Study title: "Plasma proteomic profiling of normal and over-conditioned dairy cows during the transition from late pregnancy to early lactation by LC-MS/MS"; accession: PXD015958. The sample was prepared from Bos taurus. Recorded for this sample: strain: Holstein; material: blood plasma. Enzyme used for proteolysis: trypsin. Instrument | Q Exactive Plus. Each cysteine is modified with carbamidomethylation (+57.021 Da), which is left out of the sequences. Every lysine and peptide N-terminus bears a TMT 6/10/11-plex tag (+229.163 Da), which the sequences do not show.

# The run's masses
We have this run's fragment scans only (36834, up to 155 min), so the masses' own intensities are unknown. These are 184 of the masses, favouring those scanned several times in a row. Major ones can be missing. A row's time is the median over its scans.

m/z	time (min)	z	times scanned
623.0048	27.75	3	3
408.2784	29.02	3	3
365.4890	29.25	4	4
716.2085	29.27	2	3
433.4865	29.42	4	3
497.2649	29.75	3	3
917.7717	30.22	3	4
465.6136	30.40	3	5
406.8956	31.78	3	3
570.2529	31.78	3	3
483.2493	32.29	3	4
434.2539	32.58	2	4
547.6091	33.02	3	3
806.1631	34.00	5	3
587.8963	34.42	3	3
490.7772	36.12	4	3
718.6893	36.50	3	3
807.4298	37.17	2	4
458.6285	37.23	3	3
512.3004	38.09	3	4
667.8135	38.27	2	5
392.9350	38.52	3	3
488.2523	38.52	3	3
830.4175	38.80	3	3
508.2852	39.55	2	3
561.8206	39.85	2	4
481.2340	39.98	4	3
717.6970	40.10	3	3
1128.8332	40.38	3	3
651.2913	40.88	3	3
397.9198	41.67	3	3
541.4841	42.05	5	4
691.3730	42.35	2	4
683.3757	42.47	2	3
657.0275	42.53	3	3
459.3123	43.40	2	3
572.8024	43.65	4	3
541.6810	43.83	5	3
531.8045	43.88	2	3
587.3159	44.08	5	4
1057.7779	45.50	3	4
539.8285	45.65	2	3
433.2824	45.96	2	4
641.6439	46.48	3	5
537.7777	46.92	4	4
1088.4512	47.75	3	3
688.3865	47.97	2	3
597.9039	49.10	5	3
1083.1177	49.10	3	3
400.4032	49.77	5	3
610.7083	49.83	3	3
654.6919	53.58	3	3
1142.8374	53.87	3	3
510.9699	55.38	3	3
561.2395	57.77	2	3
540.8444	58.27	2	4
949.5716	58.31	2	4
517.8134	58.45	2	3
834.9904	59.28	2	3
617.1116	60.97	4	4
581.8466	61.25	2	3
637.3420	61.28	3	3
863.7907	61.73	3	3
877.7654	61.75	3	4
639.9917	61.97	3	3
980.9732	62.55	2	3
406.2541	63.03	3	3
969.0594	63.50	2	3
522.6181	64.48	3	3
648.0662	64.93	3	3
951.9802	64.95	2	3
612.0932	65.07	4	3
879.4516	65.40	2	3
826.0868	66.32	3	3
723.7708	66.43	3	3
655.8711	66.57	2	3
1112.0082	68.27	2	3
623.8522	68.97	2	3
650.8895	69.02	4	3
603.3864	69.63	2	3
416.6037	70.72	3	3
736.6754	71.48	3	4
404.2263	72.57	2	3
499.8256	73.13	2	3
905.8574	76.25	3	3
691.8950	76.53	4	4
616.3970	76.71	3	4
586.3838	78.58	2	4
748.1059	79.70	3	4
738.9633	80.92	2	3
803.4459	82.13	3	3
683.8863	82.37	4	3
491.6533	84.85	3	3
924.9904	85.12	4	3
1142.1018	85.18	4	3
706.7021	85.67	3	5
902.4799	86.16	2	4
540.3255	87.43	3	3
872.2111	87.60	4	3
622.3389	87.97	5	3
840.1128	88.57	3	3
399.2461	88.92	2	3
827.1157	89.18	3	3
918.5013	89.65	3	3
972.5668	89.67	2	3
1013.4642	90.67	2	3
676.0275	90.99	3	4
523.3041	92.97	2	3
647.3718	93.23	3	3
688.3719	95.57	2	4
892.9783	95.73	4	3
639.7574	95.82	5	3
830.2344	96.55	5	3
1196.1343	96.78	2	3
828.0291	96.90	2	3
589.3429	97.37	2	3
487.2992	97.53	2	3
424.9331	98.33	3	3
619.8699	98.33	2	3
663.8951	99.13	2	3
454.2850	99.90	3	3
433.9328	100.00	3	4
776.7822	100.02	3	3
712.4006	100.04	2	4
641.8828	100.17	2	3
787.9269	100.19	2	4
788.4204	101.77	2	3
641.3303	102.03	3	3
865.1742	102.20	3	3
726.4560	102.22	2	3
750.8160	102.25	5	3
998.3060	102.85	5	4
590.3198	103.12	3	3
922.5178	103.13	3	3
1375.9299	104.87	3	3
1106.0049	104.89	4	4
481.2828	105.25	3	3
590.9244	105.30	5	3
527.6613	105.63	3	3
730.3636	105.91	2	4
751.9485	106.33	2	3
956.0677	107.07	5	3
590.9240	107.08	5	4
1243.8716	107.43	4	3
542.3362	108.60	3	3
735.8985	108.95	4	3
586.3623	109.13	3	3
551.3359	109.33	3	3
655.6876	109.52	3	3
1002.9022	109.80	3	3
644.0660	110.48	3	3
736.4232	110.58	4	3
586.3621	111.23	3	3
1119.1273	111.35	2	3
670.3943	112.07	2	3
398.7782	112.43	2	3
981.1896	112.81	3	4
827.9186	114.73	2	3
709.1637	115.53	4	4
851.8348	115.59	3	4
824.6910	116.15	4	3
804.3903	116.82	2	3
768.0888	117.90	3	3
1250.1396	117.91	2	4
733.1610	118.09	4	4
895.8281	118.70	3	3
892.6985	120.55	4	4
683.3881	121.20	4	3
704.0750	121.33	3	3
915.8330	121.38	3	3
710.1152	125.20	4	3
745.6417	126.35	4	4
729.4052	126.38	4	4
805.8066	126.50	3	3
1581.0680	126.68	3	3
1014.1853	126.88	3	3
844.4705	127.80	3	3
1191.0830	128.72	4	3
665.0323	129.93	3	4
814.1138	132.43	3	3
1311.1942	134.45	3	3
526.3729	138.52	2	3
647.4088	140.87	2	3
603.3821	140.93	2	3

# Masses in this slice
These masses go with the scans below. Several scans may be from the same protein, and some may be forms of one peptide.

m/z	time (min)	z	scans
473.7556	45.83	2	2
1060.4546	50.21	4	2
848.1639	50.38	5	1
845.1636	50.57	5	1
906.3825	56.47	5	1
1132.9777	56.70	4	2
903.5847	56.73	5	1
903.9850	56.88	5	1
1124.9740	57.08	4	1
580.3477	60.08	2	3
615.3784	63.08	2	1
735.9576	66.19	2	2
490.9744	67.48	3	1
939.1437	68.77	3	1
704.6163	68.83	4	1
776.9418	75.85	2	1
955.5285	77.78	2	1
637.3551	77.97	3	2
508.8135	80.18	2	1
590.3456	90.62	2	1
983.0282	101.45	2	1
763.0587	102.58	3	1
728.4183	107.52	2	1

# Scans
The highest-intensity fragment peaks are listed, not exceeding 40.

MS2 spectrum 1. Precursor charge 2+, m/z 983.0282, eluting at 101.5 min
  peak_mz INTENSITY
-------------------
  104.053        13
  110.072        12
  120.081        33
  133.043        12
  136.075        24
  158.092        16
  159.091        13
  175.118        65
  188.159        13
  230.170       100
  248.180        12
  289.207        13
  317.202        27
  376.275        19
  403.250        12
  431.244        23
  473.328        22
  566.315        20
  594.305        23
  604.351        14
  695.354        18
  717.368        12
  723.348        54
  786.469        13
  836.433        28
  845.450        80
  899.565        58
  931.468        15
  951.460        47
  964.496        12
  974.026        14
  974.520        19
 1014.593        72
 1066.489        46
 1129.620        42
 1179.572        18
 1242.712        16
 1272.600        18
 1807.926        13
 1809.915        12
Candidate: SNYELN[+0.9840]DILSQLGIR
Confidence: 0.99
Other contenders: -
Ion assignments: 136.075 [Imm-Y]; 158.092 [y1-NH3+]; 175.118 [y1+]; 230.170 [intact tag]; 289.207 [a1+]; 317.202 [b1+]; 403.250 [a2+]; 431.244 [b2+]; 566.315 [a3+]; 594.305 [b3+]; 695.354 [a4+]; 723.348 [b4+]; 836.433 [b5+]; 899.565 [y8+]; 951.460 [b6+]; 974.026 [precursor-H2O++]; 974.520 [precursor-NH3++]; 1014.593 [y9+]; 1066.489 [b7+]; 1129.620 [y10+]; 1179.572 [b8+]; 1242.712 [y11+]

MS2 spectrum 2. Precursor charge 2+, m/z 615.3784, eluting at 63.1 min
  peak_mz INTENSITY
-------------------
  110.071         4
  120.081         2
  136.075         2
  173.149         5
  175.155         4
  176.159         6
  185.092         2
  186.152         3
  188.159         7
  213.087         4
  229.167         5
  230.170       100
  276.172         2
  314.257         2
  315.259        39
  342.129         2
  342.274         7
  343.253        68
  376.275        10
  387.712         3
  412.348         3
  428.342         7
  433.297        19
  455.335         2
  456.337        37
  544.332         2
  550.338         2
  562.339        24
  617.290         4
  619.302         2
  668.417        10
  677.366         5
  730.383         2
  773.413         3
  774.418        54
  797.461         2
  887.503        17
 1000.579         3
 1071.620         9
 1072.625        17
Candidate: ILPDEGK
Confidence: 0.99
Other contenders: -
Ion assignments: 185.092 [internal PD-CO]; 213.087 [internal PD]; 230.170 [intact tag]; 315.259 [a1+]; 342.129 [internal PDE]; 343.253 [b1+]; 376.275 [y1+]; 387.712 [y5++]; 428.342 [a2+]; 433.297 [y2+]; 456.337 [b2+]; 544.332 [y3-H2O+]; 562.339 [y3+]; 668.417 [b4+]; 677.366 [y4+]; 774.418 [y5+]; 797.461 [b5+]; 887.503 [y6+]

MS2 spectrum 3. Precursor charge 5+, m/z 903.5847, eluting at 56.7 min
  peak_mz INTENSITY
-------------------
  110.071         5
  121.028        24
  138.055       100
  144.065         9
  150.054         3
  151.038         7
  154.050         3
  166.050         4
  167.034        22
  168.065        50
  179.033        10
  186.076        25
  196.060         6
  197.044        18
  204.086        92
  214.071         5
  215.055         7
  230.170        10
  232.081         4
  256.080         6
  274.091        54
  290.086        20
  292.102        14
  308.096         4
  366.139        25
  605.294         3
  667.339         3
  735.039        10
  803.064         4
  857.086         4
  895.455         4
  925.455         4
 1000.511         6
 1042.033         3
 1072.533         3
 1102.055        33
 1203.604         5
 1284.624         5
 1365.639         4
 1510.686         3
Candidate: HTEQAEFHVSDN[+2511.8628]K picked at isotope +2
Confidence: 0.90
Other contenders: -
Ion assignments: 110.071 [Imm-H]; 138.055 [HexNAc fragment]; 144.065 [HexNAc fragment]; 168.065 [HexNAc-2H2O]; 186.076 [HexNAc-H2O]; 204.086 [HexNAc]; 230.170 [intact tag]; 274.091 [NeuAc-H2O]; 290.086 [NeuGc-H2O]; 292.102 [NeuAc]; 308.096 [NeuGc]; 366.139 [HexHexNAc]; 605.294 [b8++]; 667.339 [Y0+++]; 735.039 [Y1+++]; 925.455 [b6+]; 1000.511 [Y0++]; 1072.533 [b7+]; 1102.055 [Y1++]; 1203.604 [Y2++]; 1284.624 [Y3++]; 1365.639 [Y4++]; 1510.686 [b11+]

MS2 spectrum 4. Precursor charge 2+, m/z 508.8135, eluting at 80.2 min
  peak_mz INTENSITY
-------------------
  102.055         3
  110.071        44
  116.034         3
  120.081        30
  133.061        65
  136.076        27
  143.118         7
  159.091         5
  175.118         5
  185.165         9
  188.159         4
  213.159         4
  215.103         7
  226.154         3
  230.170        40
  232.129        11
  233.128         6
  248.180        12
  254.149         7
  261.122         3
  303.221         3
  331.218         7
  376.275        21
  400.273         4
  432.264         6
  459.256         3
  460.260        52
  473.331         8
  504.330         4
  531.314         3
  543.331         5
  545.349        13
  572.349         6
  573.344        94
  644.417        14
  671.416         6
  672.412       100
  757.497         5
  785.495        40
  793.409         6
Candidate: TELVLVN
Confidence: 0.99
Other contenders: -
Ion assignments: 102.055 [Imm-E]; 116.034 [y1-NH3+]; 133.061 [y1+]; 185.165 [internal LV-CO]; 213.159 [internal LV]; 215.103 [y2-NH3+]; 230.170 [intact tag]; 232.129 [y2+]; 303.221 [a1+]; 331.218 [b1+]; 432.264 [a2+]; 460.260 [b2+]; 545.349 [a3+]; 573.344 [b3+]; 644.417 [a4+]; 672.412 [b4+]; 757.497 [a5+]; 785.495 [b5+]

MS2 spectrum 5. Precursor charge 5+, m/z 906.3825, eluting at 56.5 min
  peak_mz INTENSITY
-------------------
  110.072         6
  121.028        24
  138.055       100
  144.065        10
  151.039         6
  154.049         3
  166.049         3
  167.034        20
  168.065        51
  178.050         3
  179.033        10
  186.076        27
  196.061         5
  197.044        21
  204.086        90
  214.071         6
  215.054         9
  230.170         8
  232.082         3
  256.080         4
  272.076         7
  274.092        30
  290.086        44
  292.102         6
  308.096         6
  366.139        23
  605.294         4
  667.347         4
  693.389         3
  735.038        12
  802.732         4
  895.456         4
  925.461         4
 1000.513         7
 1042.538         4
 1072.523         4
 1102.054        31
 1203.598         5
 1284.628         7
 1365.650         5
Candidate: HTEQAEFHVSDN[+2527.8577]K
Confidence: 0.90
Other contenders: -
Ion assignments: 110.072 [Imm-H]; 138.055 [HexNAc fragment]; 144.065 [HexNAc fragment]; 168.065 [HexNAc-2H2O]; 186.076 [HexNAc-H2O]; 204.086 [HexNAc]; 230.170 [intact tag]; 274.092 [NeuAc-H2O]; 290.086 [NeuGc-H2O]; 292.102 [NeuAc]; 308.096 [NeuGc]; 366.139 [HexHexNAc]; 605.294 [b8++]; 667.347 [Y0+++]; 735.038 [Y1+++]; 802.732 [Y2+++]; 925.461 [b6+]; 1000.513 [Y0++]; 1072.523 [b7+]; 1102.054 [Y1++]; 1203.598 [Y2++]; 1284.628 [Y3++]; 1365.650 [Y4++]

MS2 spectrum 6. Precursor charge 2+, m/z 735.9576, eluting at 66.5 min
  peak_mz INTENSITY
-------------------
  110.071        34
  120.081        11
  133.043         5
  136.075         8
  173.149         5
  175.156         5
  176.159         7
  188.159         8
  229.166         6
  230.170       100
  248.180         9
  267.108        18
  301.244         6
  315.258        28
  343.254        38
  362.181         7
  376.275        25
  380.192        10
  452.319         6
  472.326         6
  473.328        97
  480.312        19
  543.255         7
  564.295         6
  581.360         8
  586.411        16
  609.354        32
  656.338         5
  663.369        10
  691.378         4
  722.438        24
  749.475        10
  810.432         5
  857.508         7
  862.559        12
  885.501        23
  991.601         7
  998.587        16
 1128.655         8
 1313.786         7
Candidate: IHELYLPK
Confidence: 0.99
Other contenders: -
Ion assignments: 110.071 [Imm-H]; 136.075 [Imm-Y]; 230.170 [intact tag]; 267.108 [internal HE]; 315.258 [a1+]; 343.254 [b1+]; 362.181 [internal HEL-H2O]; 376.275 [y1+]; 380.192 [internal HEL]; 452.319 [a2+]; 473.328 [y2+]; 480.312 [b2+]; 543.255 [internal HELY]; 581.360 [a3+]; 586.411 [y3+]; 609.354 [b3+]; 722.438 [b4+]; 749.475 [y4+]; 857.508 [a5+]; 862.559 [y5+]; 885.501 [b5+]; 991.601 [y6+]; 998.587 [b6+]; 1128.655 [y7+]
Further peaks fit a co-eluting peptide: YNGVFQECCQAEDK/3 at m/z 736.01, with 564.295 [b3+]; 663.369 [b4+]; 691.378 [y4+]; 810.432 [b5+]

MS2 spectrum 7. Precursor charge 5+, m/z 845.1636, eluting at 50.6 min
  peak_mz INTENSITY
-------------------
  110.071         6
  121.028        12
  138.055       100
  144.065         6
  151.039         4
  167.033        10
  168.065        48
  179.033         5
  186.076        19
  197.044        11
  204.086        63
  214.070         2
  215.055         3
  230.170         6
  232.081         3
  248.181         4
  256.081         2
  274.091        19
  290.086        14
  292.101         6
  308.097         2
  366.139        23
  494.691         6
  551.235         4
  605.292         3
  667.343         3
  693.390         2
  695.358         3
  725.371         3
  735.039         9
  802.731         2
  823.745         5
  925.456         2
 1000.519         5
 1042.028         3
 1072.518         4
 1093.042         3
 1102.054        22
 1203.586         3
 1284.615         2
Candidate: HTEQAEFHVSDN[+2220.7674]K picked at isotope +1
Confidence: 0.90
Other contenders: -
Ion assignments: 110.071 [Imm-H]; 138.055 [HexNAc fragment]; 144.065 [HexNAc fragment]; 168.065 [HexNAc-2H2O]; 186.076 [HexNAc-H2O]; 204.086 [HexNAc]; 230.170 [intact tag]; 274.091 [NeuAc-H2O]; 290.086 [NeuGc-H2O]; 292.101 [NeuAc]; 308.097 [NeuGc]; 366.139 [HexHexNAc]; 605.292 [b8++]; 667.343 [Y0+++]; 725.371 [b4+]; 735.039 [Y1+++]; 802.731 [Y2+++]; 925.456 [b6+]; 1000.519 [Y0++]; 1072.518 [b7+]; 1102.054 [Y1++]; 1203.586 [Y2++]; 1284.615 [Y3++]

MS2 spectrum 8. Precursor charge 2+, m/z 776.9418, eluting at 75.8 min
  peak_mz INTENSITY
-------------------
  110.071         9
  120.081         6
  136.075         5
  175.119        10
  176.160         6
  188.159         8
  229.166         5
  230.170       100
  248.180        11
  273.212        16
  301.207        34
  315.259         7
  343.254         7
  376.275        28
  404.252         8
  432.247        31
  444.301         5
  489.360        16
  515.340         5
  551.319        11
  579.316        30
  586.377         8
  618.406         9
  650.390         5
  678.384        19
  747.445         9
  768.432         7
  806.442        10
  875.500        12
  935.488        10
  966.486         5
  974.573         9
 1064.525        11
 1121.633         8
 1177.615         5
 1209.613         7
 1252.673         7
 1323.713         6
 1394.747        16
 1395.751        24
Candidate: AMFVQEELK
Confidence: 0.99
Other contenders: -
Ion assignments: 120.081 [Imm-F]; 230.170 [intact tag]; 273.212 [a1+]; 301.207 [b1+]; 376.275 [y1+]; 404.252 [a2+]; 432.247 [b2+]; 489.360 [y2+]; 551.319 [a3+]; 579.316 [b3+]; 618.406 [y3+]; 650.390 [a4+]; 678.384 [b4+]; 747.445 [y4+]; 768.432 [precursor-NH3++]; 806.442 [b5+]; 875.500 [y5+]; 935.488 [b6+]; 974.573 [y6+]; 1064.525 [b7+]; 1121.633 [y7+]; 1177.615 [b8+]; 1252.673 [y8+]

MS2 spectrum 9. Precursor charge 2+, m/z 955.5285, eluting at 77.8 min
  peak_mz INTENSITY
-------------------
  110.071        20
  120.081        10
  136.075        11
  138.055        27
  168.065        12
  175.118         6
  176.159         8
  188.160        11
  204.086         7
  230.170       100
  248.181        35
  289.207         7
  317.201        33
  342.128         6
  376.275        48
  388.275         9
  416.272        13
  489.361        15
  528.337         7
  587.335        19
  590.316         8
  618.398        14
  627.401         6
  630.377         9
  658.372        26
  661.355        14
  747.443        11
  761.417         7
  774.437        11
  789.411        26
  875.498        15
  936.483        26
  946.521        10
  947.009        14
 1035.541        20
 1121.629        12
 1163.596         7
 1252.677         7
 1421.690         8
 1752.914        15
Relative to scan 8, this peptide measures about 357.17 Da heavier. The peaks in common include that scan's y1+, y2+, y3+, y4+, y5+, y7+ and y8+. Shifted by that mass: that scan's b1+ to 658.372 (b5+ here), b2+ to 789.411 (b6+ here), b3+ to 936.483 (b7+ here), b4+ to 1035.541 (b8+ here), b5+ to 1163.596 (b9+ here).
Candidate: SVGNAMFVQEELK
Confidence: 0.99
Other contenders: -
Ion assignments: 120.081 [Imm-F]; 230.170 [intact tag]; 289.207 [a1+]; 317.201 [b1+]; 376.275 [y1+]; 388.275 [a2+]; 416.272 [b2+]; 489.361 [y2+]; 587.335 [b4+]; 618.398 [y3+]; 630.377 [a5+]; 658.372 [b5+]; 747.443 [y4+]; 761.417 [a6+]; 789.411 [b6+]; 875.498 [y5+]; 936.483 [b7+]; 946.521 [precursor-H2O++]; 947.009 [precursor-NH3++]; 1035.541 [b8+]; 1121.629 [y7+]; 1163.596 [b9+]; 1252.677 [y8+]; 1421.690 [b11+]

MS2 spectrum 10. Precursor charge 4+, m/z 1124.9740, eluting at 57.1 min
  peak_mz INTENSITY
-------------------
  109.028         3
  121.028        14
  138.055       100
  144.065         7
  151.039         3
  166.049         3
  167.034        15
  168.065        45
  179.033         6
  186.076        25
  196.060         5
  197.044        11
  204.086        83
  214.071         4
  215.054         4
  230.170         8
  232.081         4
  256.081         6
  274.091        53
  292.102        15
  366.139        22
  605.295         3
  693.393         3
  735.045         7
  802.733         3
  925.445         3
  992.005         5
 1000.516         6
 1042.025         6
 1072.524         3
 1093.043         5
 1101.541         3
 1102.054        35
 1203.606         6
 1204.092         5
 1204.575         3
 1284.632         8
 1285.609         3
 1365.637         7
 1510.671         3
Candidate: HTEQAEFHVSDN[+2495.8679]K picked at isotope +1
Confidence: 0.90
Other contenders: -
Ion assignments: 138.055 [HexNAc fragment]; 144.065 [HexNAc fragment]; 168.065 [HexNAc-2H2O]; 186.076 [HexNAc-H2O]; 204.086 [HexNAc]; 230.170 [intact tag]; 274.091 [NeuAc-H2O]; 292.102 [NeuAc]; 366.139 [HexHexNAc]; 605.295 [b8++]; 735.045 [Y1+++]; 802.733 [Y2+++]; 925.445 [b6+]; 1000.516 [Y0++]; 1072.524 [b7+]; 1102.054 [Y1++]; 1203.606 [Y2++]; 1284.632 [Y3++]; 1365.637 [Y4++]

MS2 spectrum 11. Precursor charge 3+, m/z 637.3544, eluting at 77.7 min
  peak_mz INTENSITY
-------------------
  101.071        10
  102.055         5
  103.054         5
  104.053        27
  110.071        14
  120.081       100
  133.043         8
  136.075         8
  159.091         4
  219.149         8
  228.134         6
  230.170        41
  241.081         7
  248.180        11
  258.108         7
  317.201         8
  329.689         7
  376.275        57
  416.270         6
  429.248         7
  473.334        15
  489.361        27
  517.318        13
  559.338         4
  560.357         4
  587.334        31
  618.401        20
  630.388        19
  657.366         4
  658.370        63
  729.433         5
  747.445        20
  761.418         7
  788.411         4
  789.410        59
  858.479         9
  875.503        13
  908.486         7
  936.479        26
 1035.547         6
Same neutral mass as scan 9, in a different charge state and at about the same time. The peaks in common include scan 9's b6+, b7+, b8+, y1+, y2+, y3+, y4+ and y5+.
Candidate: SVGNAMFVQEELK
Confidence: 0.99
Other contenders: -
Ion assignments: 101.071 [Imm-Q]; 102.055 [Imm-E]; 104.053 [Imm-M]; 120.081 [Imm-F]; 228.134 [internal VQ]; 230.170 [intact tag]; 258.108 [internal QE]; 317.201 [b1+]; 376.275 [y1+]; 416.270 [b2+]; 429.248 [y5-H2O++]; 489.361 [y2+]; 559.338 [a4+]; 587.334 [b4+]; 618.401 [y3+]; 658.370 [b5+]; 729.433 [y4-H2O+]; 747.445 [y4+]; 761.418 [a6+]; 789.410 [b6+]; 858.479 [y5-NH3+]; 875.503 [y5+]; 908.486 [a7+]; 936.479 [b7+]; 1035.547 [b8+]

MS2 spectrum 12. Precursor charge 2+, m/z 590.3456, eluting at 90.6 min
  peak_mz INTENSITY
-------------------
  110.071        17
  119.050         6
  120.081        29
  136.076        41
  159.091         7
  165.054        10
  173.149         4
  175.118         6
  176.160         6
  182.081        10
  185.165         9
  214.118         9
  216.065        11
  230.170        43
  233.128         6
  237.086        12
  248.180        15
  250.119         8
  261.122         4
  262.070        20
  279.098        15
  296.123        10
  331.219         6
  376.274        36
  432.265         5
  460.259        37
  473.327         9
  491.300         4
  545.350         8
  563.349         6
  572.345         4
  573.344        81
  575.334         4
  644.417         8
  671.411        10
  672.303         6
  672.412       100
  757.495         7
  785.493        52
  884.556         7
Against scan 4, the neutral mass is about 163.06 Da heavier. Recurring here: scan 4's b1+, b2+, b3+, b4+ and b5+. Moved by the same mass: that scan's y1+ to 296.123 (y2+ here).
Candidate: TELVLVNY
Confidence: 0.99
Other contenders: -
Ion assignments: 136.076 [Imm-Y]; 182.081 [y1+]; 214.118 [internal VN]; 230.170 [intact tag]; 279.098 [y2-NH3+]; 296.123 [y2+]; 331.219 [b1+]; 432.265 [a2+]; 460.259 [b2+]; 545.350 [a3+]; 573.344 [b3+]; 644.417 [a4+]; 672.412 [b4+]; 757.495 [a5+]; 785.493 [b5+]; 884.556 [b6+]

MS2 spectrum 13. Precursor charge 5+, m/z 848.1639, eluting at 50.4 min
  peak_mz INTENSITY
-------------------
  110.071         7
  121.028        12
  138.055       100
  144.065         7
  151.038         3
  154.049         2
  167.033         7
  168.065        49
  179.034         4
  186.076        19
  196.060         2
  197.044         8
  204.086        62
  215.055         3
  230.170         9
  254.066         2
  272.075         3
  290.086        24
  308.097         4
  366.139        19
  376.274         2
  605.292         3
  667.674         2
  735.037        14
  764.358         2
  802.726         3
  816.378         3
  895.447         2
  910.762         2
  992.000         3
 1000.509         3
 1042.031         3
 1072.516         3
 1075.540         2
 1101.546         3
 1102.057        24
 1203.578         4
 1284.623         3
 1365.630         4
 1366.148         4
Candidate: HTEQAEFHVSDN[+2236.7623]K
Confidence: 0.90
Other contenders: -
Ion assignments: 110.071 [Imm-H]; 138.055 [HexNAc fragment]; 144.065 [HexNAc fragment]; 168.065 [HexNAc-2H2O]; 186.076 [HexNAc-H2O]; 204.086 [HexNAc]; 230.170 [intact tag]; 290.086 [NeuGc-H2O]; 308.097 [NeuGc]; 366.139 [HexHexNAc]; 376.274 [y1+]; 605.292 [b8++]; 735.037 [Y1+++]; 802.726 [Y2+++]; 910.762 [Y4+++]; 1000.509 [Y0++]; 1072.516 [b7+]; 1102.057 [Y1++]; 1203.578 [Y2++]; 1284.623 [Y3++]; 1365.630 [Y4++]

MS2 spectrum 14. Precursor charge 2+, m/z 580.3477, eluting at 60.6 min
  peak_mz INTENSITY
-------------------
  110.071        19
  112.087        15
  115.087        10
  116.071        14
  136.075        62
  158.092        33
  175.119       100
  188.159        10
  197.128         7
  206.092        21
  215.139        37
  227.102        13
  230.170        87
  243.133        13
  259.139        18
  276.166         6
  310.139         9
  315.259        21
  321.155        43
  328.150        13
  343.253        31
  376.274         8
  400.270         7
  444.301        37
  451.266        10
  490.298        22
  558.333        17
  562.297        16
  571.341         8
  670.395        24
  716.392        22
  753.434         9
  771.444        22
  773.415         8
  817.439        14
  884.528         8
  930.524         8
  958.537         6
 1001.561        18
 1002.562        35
Candidate: LTPETLTR
Confidence: 0.99
Other contenders: -
Ion assignments: 112.087 [Imm-R-NH3]; 158.092 [y1-NH3+]; 175.119 [y1+]; 197.128 [internal TL-H2O]; 215.139 [internal TL]; 227.102 [internal PE]; 230.170 [intact tag]; 259.139 [y2-NH3+]; 276.166 [y2+]; 310.139 [internal TPE-H2O]; 315.259 [a1+]; 328.150 [internal TPE]; 343.253 [b1+]; 444.301 [b2+]; 490.298 [y4+]; 571.341 [precursor-H2O++]; 670.395 [b4+]; 716.392 [y6+]; 753.434 [b5-H2O+]; 771.444 [b5+]; 817.439 [y7+]; 884.528 [b6+]

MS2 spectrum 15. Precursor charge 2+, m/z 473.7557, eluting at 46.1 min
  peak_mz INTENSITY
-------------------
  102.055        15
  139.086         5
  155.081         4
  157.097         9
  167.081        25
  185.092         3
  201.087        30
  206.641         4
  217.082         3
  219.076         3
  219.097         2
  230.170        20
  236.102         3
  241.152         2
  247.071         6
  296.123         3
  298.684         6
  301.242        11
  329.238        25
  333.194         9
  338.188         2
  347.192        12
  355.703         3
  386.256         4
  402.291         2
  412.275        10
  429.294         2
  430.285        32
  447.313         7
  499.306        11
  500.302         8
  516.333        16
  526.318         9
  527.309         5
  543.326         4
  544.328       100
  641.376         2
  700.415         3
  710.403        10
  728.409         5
Candidate: VTNPSEA
Confidence: 0.98
Other contenders: -
Ion assignments: 102.055 [Imm-E]; 157.097 [internal PS-CO]; 167.081 [internal PS-H2O]; 185.092 [internal PS]; 201.087 [y2-H2O+]; 217.082 [internal SE]; 219.097 [y2+]; 230.170 [intact tag]; 301.242 [a1+]; 329.238 [b1+]; 402.291 [a2+]; 412.275 [b2-H2O+]; 430.285 [b2+]; 516.333 [a3+]; 526.318 [b3-H2O+]; 544.328 [b3+]; 641.376 [b4+]; 700.415 [a5+]; 710.403 [b5-H2O+]; 728.409 [b5+]

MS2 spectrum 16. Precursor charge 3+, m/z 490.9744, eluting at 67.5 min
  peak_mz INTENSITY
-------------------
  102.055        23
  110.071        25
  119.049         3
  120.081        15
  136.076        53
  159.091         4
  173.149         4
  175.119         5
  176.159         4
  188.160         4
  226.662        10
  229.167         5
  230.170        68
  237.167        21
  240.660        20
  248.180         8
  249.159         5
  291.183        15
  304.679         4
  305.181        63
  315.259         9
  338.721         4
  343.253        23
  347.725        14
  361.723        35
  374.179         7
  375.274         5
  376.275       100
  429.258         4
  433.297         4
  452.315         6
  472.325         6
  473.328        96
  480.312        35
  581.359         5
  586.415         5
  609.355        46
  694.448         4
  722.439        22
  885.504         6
Same neutral mass as scan 6, at another charge. Recurring here: scan 6's b1+, b2+, b3+, b4+, b5+, y1+, y2+ and y3+.
Candidate: IHELYLPK
Confidence: 0.99
Other contenders: -
Ion assignments: 102.055 [Imm-E]; 110.071 [Imm-H]; 136.076 [Imm-Y]; 230.170 [intact tag]; 237.167 [y2++]; 240.660 [b2++]; 305.181 [b3++]; 315.259 [a1+]; 343.253 [b1+]; 361.723 [b4++]; 376.275 [y1+]; 452.315 [a2+]; 473.328 [y2+]; 480.312 [b2+]; 581.359 [a3+]; 586.415 [y3+]; 609.355 [b3+]; 694.448 [a4+]; 722.439 [b4+]; 885.504 [b5+]

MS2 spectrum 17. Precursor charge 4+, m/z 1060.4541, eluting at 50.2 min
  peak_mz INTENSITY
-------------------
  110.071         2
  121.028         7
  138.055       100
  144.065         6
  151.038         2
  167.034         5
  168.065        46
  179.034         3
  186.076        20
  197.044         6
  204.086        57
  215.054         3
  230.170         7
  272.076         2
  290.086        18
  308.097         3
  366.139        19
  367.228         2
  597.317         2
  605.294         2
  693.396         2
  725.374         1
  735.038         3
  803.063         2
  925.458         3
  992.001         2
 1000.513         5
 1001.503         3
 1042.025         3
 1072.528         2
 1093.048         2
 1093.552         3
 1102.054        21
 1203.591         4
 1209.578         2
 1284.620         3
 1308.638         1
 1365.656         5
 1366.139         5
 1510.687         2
Candidate: HTEQAEFHVSDN[+2236.7623]K picked at isotope +2
Confidence: 0.90
Other contenders: -
Ion assignments: 110.071 [Imm-H]; 138.055 [HexNAc fragment]; 144.065 [HexNAc fragment]; 168.065 [HexNAc-2H2O]; 186.076 [HexNAc-H2O]; 204.086 [HexNAc]; 230.170 [intact tag]; 290.086 [NeuGc-H2O]; 308.097 [NeuGc]; 366.139 [HexHexNAc]; 367.228 [b1+]; 597.317 [b3+]; 605.294 [b8++]; 725.374 [b4+]; 735.038 [Y1+++]; 925.458 [b6+]; 1000.513 [Y0++]; 1072.528 [b7+]; 1102.054 [Y1++]; 1203.591 [Y2++]; 1209.578 [b8+]; 1284.620 [Y3++]; 1308.638 [b9+]; 1365.656 [Y4++]

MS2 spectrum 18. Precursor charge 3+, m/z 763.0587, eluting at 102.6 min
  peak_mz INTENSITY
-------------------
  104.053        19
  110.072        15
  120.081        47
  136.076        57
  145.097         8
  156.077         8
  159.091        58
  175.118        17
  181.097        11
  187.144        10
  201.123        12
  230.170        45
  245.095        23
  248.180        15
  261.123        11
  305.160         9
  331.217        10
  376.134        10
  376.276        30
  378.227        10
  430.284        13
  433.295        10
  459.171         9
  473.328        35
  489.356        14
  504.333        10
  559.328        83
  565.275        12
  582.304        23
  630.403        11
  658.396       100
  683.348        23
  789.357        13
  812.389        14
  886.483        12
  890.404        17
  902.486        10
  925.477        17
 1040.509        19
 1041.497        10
Candidate: TVEVPM[+15.9949]MTLDLETPYFR
Confidence: 0.55
Other contenders: TVEVPMM[+15.9949]TLDLETPYFR, probability 0.45
The doubt is over which residue is modified.
Ion assignments for the leading candidate: 104.053 [Imm-M]; 120.081 [Imm-F]; 136.076 [Imm-Y]; 175.118 [y1+]; 230.170 [intact tag]; 245.095 [internal PM[+15.9949]]; 261.123 [internal PY]; 305.160 [y2-NH3+]; 331.217 [b1+]; 376.134 [internal PM[+15.9949]M]; 430.284 [b2+]; 559.328 [b3+]; 565.275 [y4-NH3+]; 582.304 [y4+]; 630.403 [a4+]; 658.396 [b4+]; 683.348 [y5+]; 812.389 [y6+]; 902.486 [b6+]; 925.477 [y7+]; 1040.509 [y8+]

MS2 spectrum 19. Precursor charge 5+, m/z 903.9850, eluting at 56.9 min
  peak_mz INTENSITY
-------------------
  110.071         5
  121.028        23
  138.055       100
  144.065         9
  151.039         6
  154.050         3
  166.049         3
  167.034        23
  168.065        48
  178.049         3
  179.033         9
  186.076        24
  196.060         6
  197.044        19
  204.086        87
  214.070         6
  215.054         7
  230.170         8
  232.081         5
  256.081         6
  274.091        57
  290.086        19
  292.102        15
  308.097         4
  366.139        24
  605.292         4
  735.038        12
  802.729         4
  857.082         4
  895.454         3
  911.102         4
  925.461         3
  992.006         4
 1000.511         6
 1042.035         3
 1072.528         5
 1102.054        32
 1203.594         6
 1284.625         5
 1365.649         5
Candidate: HTEQAEFHVSDNK with an N-glycan of about 2515 Da, composition not settled, taking the precursor as the M+1 isotope peak
Confidence: 0.90
Other contenders: -
Ion assignments: 110.071 [Imm-H]; 138.055 [HexNAc fragment]; 144.065 [HexNAc fragment]; 168.065 [HexNAc-2H2O]; 186.076 [HexNAc-H2O]; 204.086 [HexNAc]; 230.170 [intact tag]; 366.139 [HexHexNAc]; 605.292 [b8++]; 735.038 [Y1+++]; 802.729 [Y2+++]; 925.461 [b6+]; 1000.511 [Y0++]; 1072.528 [b7+]; 1102.054 [Y1++]; 1203.594 [Y2++]; 1284.625 [Y3++]; 1365.649 [Y4++]

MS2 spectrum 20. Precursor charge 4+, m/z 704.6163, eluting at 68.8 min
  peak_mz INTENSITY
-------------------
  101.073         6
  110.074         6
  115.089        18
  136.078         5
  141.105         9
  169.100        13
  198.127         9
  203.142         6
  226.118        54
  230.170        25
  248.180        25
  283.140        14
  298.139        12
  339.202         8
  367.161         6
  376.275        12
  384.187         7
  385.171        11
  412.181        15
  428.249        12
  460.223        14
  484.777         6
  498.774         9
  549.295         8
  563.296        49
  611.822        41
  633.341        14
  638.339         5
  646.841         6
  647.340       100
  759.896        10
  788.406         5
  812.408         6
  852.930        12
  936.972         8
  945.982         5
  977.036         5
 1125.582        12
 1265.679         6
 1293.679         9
Candidate: GRPQEAGAEPAPQGEVSLPAESPQLA
Confidence: 0.90
Other contenders: -
Ion assignments: 226.118 [internal PQ]; 230.170 [intact tag]; 283.140 [internal PQG]; 298.139 [internal AEP]; 339.202 [internal PQL]; 385.171 [internal PAES]; 412.181 [internal PQGE]; 428.249 [y4+]; 498.774 [b8++]; 563.296 [b9++]; 611.822 [b10++]; 638.339 [b11-H2O++]; 647.340 [b11++]; 759.896 [b13++]; 788.406 [b14++]; 812.408 [y8+]; 852.930 [b15++]; 936.972 [b17-H2O++]; 945.982 [b17++]; 1125.582 [b9+]; 1265.679 [a11+]; 1293.679 [b11+]

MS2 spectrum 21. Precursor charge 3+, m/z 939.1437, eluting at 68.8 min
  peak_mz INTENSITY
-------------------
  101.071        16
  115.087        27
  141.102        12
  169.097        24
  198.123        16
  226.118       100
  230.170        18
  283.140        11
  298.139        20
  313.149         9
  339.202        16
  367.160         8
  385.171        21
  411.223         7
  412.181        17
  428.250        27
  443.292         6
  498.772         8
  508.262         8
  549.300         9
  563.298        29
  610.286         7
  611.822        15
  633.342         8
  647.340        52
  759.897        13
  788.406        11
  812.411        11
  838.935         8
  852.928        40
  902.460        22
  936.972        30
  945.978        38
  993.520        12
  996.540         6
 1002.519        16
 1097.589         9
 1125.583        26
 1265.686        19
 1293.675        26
Same neutral mass as scan 20, in a different charge state and at about the same time. The peaks in common include that scan's b11+, b11++, b13++, b14++, b15++, b17++, y4+ and y8+.
Candidate: GRPQEAGAEPAPQGEVSLPAESPQLA
Confidence: 0.90
Other contenders: -
Ion assignments: 101.071 [Imm-Q]; 141.102 [internal PA-CO]; 169.097 [internal PA]; 198.123 [internal PQ-CO]; 226.118 [internal PQ]; 230.170 [intact tag]; 283.140 [internal PQG]; 298.139 [internal AEP]; 313.149 [internal SPQ]; 339.202 [internal PQL]; 385.171 [internal PAES]; 411.223 [y4-NH3+]; 412.181 [internal PQGE]; 428.250 [y4+]; 443.292 [b2+]; 498.772 [b8++]; 563.298 [b9++]; 610.286 [internal PAESPQ]; 611.822 [b10++]; 647.340 [b11++]; 759.897 [b13++]; 788.406 [b14++]; 812.411 [y8+]; 852.928 [b15++]; 902.460 [b16++]; 936.972 [b17-H2O++]; 945.978 [b17++]; 993.520 [b18-H2O++]; 996.540 [b8+]; 1002.519 [b18++]; 1097.589 [a9+]; 1125.583 [b9+]; 1265.686 [a11+]; 1293.675 [b11+]

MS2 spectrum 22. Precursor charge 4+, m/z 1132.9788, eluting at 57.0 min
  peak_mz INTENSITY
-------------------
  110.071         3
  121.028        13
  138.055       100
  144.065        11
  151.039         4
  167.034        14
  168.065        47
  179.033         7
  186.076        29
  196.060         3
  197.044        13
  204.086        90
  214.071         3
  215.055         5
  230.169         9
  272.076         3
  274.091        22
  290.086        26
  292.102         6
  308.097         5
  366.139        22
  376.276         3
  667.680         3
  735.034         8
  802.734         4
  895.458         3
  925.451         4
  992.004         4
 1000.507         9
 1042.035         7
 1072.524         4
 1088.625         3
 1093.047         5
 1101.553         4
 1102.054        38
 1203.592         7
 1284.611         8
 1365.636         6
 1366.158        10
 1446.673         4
Candidate: HTEQAEFHVSDN[+2527.8577]K picked at isotope +1
Confidence: 0.90
Other contenders: -
Ion assignments: 110.071 [Imm-H]; 138.055 [HexNAc fragment]; 144.065 [HexNAc fragment]; 168.065 [HexNAc-2H2O]; 186.076 [HexNAc-H2O]; 204.086 [HexNAc]; 230.169 [intact tag]; 274.091 [NeuAc-H2O]; 290.086 [NeuGc-H2O]; 292.102 [NeuAc]; 308.097 [NeuGc]; 366.139 [HexHexNAc]; 376.276 [y1+]; 735.034 [Y1+++]; 802.734 [Y2+++]; 925.451 [b6+]; 1000.507 [Y0++]; 1072.524 [b7+]; 1102.054 [Y1++]; 1203.592 [Y2++]; 1284.611 [Y3++]; 1365.636 [Y4++]; 1446.673 [Y5++]

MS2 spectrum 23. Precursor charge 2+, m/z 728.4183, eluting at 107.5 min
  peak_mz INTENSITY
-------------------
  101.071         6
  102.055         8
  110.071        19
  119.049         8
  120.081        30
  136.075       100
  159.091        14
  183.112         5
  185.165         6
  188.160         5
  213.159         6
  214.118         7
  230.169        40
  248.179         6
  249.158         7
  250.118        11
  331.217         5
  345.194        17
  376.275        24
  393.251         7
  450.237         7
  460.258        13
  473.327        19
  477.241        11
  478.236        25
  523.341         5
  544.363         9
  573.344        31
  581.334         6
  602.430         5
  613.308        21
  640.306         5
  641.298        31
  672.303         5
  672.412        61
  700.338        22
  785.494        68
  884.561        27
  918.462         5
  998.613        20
Relative to scan 12, this peptide measures about 276.15 Da heavier. Recurring here: scan 12's b1+, b2+, b3+, b4+, b5+ and b6+.
Candidate: TELVLVNYIY
Confidence: 0.99
Other contenders: -
Ion assignments: 102.055 [Imm-E]; 136.075 [Imm-Y]; 185.165 [internal LV-CO]; 213.159 [internal LV]; 214.118 [internal VN]; 230.169 [intact tag]; 331.217 [b1+]; 460.258 [b2+]; 573.344 [b3+]; 672.412 [b4+]; 785.494 [b5+]; 884.561 [b6+]; 998.613 [b7+]

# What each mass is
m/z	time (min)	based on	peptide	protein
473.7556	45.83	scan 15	VTNPSEA	SERPINA3-1 (or a close relative)
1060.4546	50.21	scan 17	HTEQAEFHVSDN[+2236.7623]K picked at isotope +2	SERPINA3-1 (or a close relative)
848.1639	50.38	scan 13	HTEQAEFHVSDN[+2236.7623]K	SERPINA3-1 (or a close relative)
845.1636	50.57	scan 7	HTEQAEFHVSDN[+2220.7674]K picked at isotope +1	SERPINA3-1 (or a close relative)
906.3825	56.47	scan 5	HTEQAEFHVSDN[+2527.8577]K	SERPINA3-1 (or a close relative)
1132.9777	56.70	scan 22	HTEQAEFHVSDN[+2527.8577]K picked at isotope +1	SERPINA3-1 (or a close relative)
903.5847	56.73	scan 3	HTEQAEFHVSDN[+2511.8628]K picked at isotope +2	SERPINA3-1 (or a close relative)
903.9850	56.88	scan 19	HTEQAEFHVSDNK, glycosylated (about 2515 Da of glycan, composition uncertain), taking the precursor as the M+1 isotope peak	SERPINA3-1 (or a close relative)
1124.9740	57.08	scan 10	HTEQAEFHVSDN[+2495.8679]K picked at isotope +1	SERPINA3-1 (or a close relative)
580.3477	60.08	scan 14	LTPETLTR	SERPINA3-1 (or a close relative)
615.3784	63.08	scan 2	ILPDEGK	SERPINA3-1 (or a close relative)
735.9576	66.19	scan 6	IHELYLPK	SERPINA3-1 (or a close relative)
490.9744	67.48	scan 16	IHELYLPK	SERPINA3-1 (or a close relative)
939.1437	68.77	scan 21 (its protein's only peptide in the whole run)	GRPQEAGAEPAPQGEVSLPAESPQLA	KNG2 (or a close relative) (rests on one peptide)
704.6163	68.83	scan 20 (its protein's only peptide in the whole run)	GRPQEAGAEPAPQGEVSLPAESPQLA	KNG2 (or a close relative) (rests on one peptide)
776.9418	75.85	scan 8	AMFVQEELK	SERPINA3-1 (or a close relative)
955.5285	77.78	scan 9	SVGNAMFVQEELK	SERPINA3-1 (or a close relative)
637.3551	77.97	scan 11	SVGNAMFVQEELK	SERPINA3-1 (or a close relative)
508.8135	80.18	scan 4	TELVLVN	SERPINA3-1 (or a close relative)
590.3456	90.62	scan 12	TELVLVNY	SERPINA3-1 (or a close relative)
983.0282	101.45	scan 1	SNYELN[+0.9840]DILSQLGIR	SERPINA3-1 (or a close relative)
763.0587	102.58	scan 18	TVEVPM[+15.9949]MTLDLETPYFR (site uncertain)	SERPINA3-1 (or a close relative)
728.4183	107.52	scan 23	TELVLVNYIY	SERPINA3-1 (or a close relative)

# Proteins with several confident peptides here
- Scans 1, 2, 3, 4, 5, 6, 7, 8, 9, 10, 11, 12, 13, 14, 15, 16, 17, 18, 19, 22 and 23: 12 peptides of Serpin A3-1 (SERPINA3-1, Q9TTE1). These scans cover residues 130-142, 197-206, 219-248, 270-276, 284-291, 301-308, 313-327 and 405-411 of its 411 residues. Each could also come from a close relative.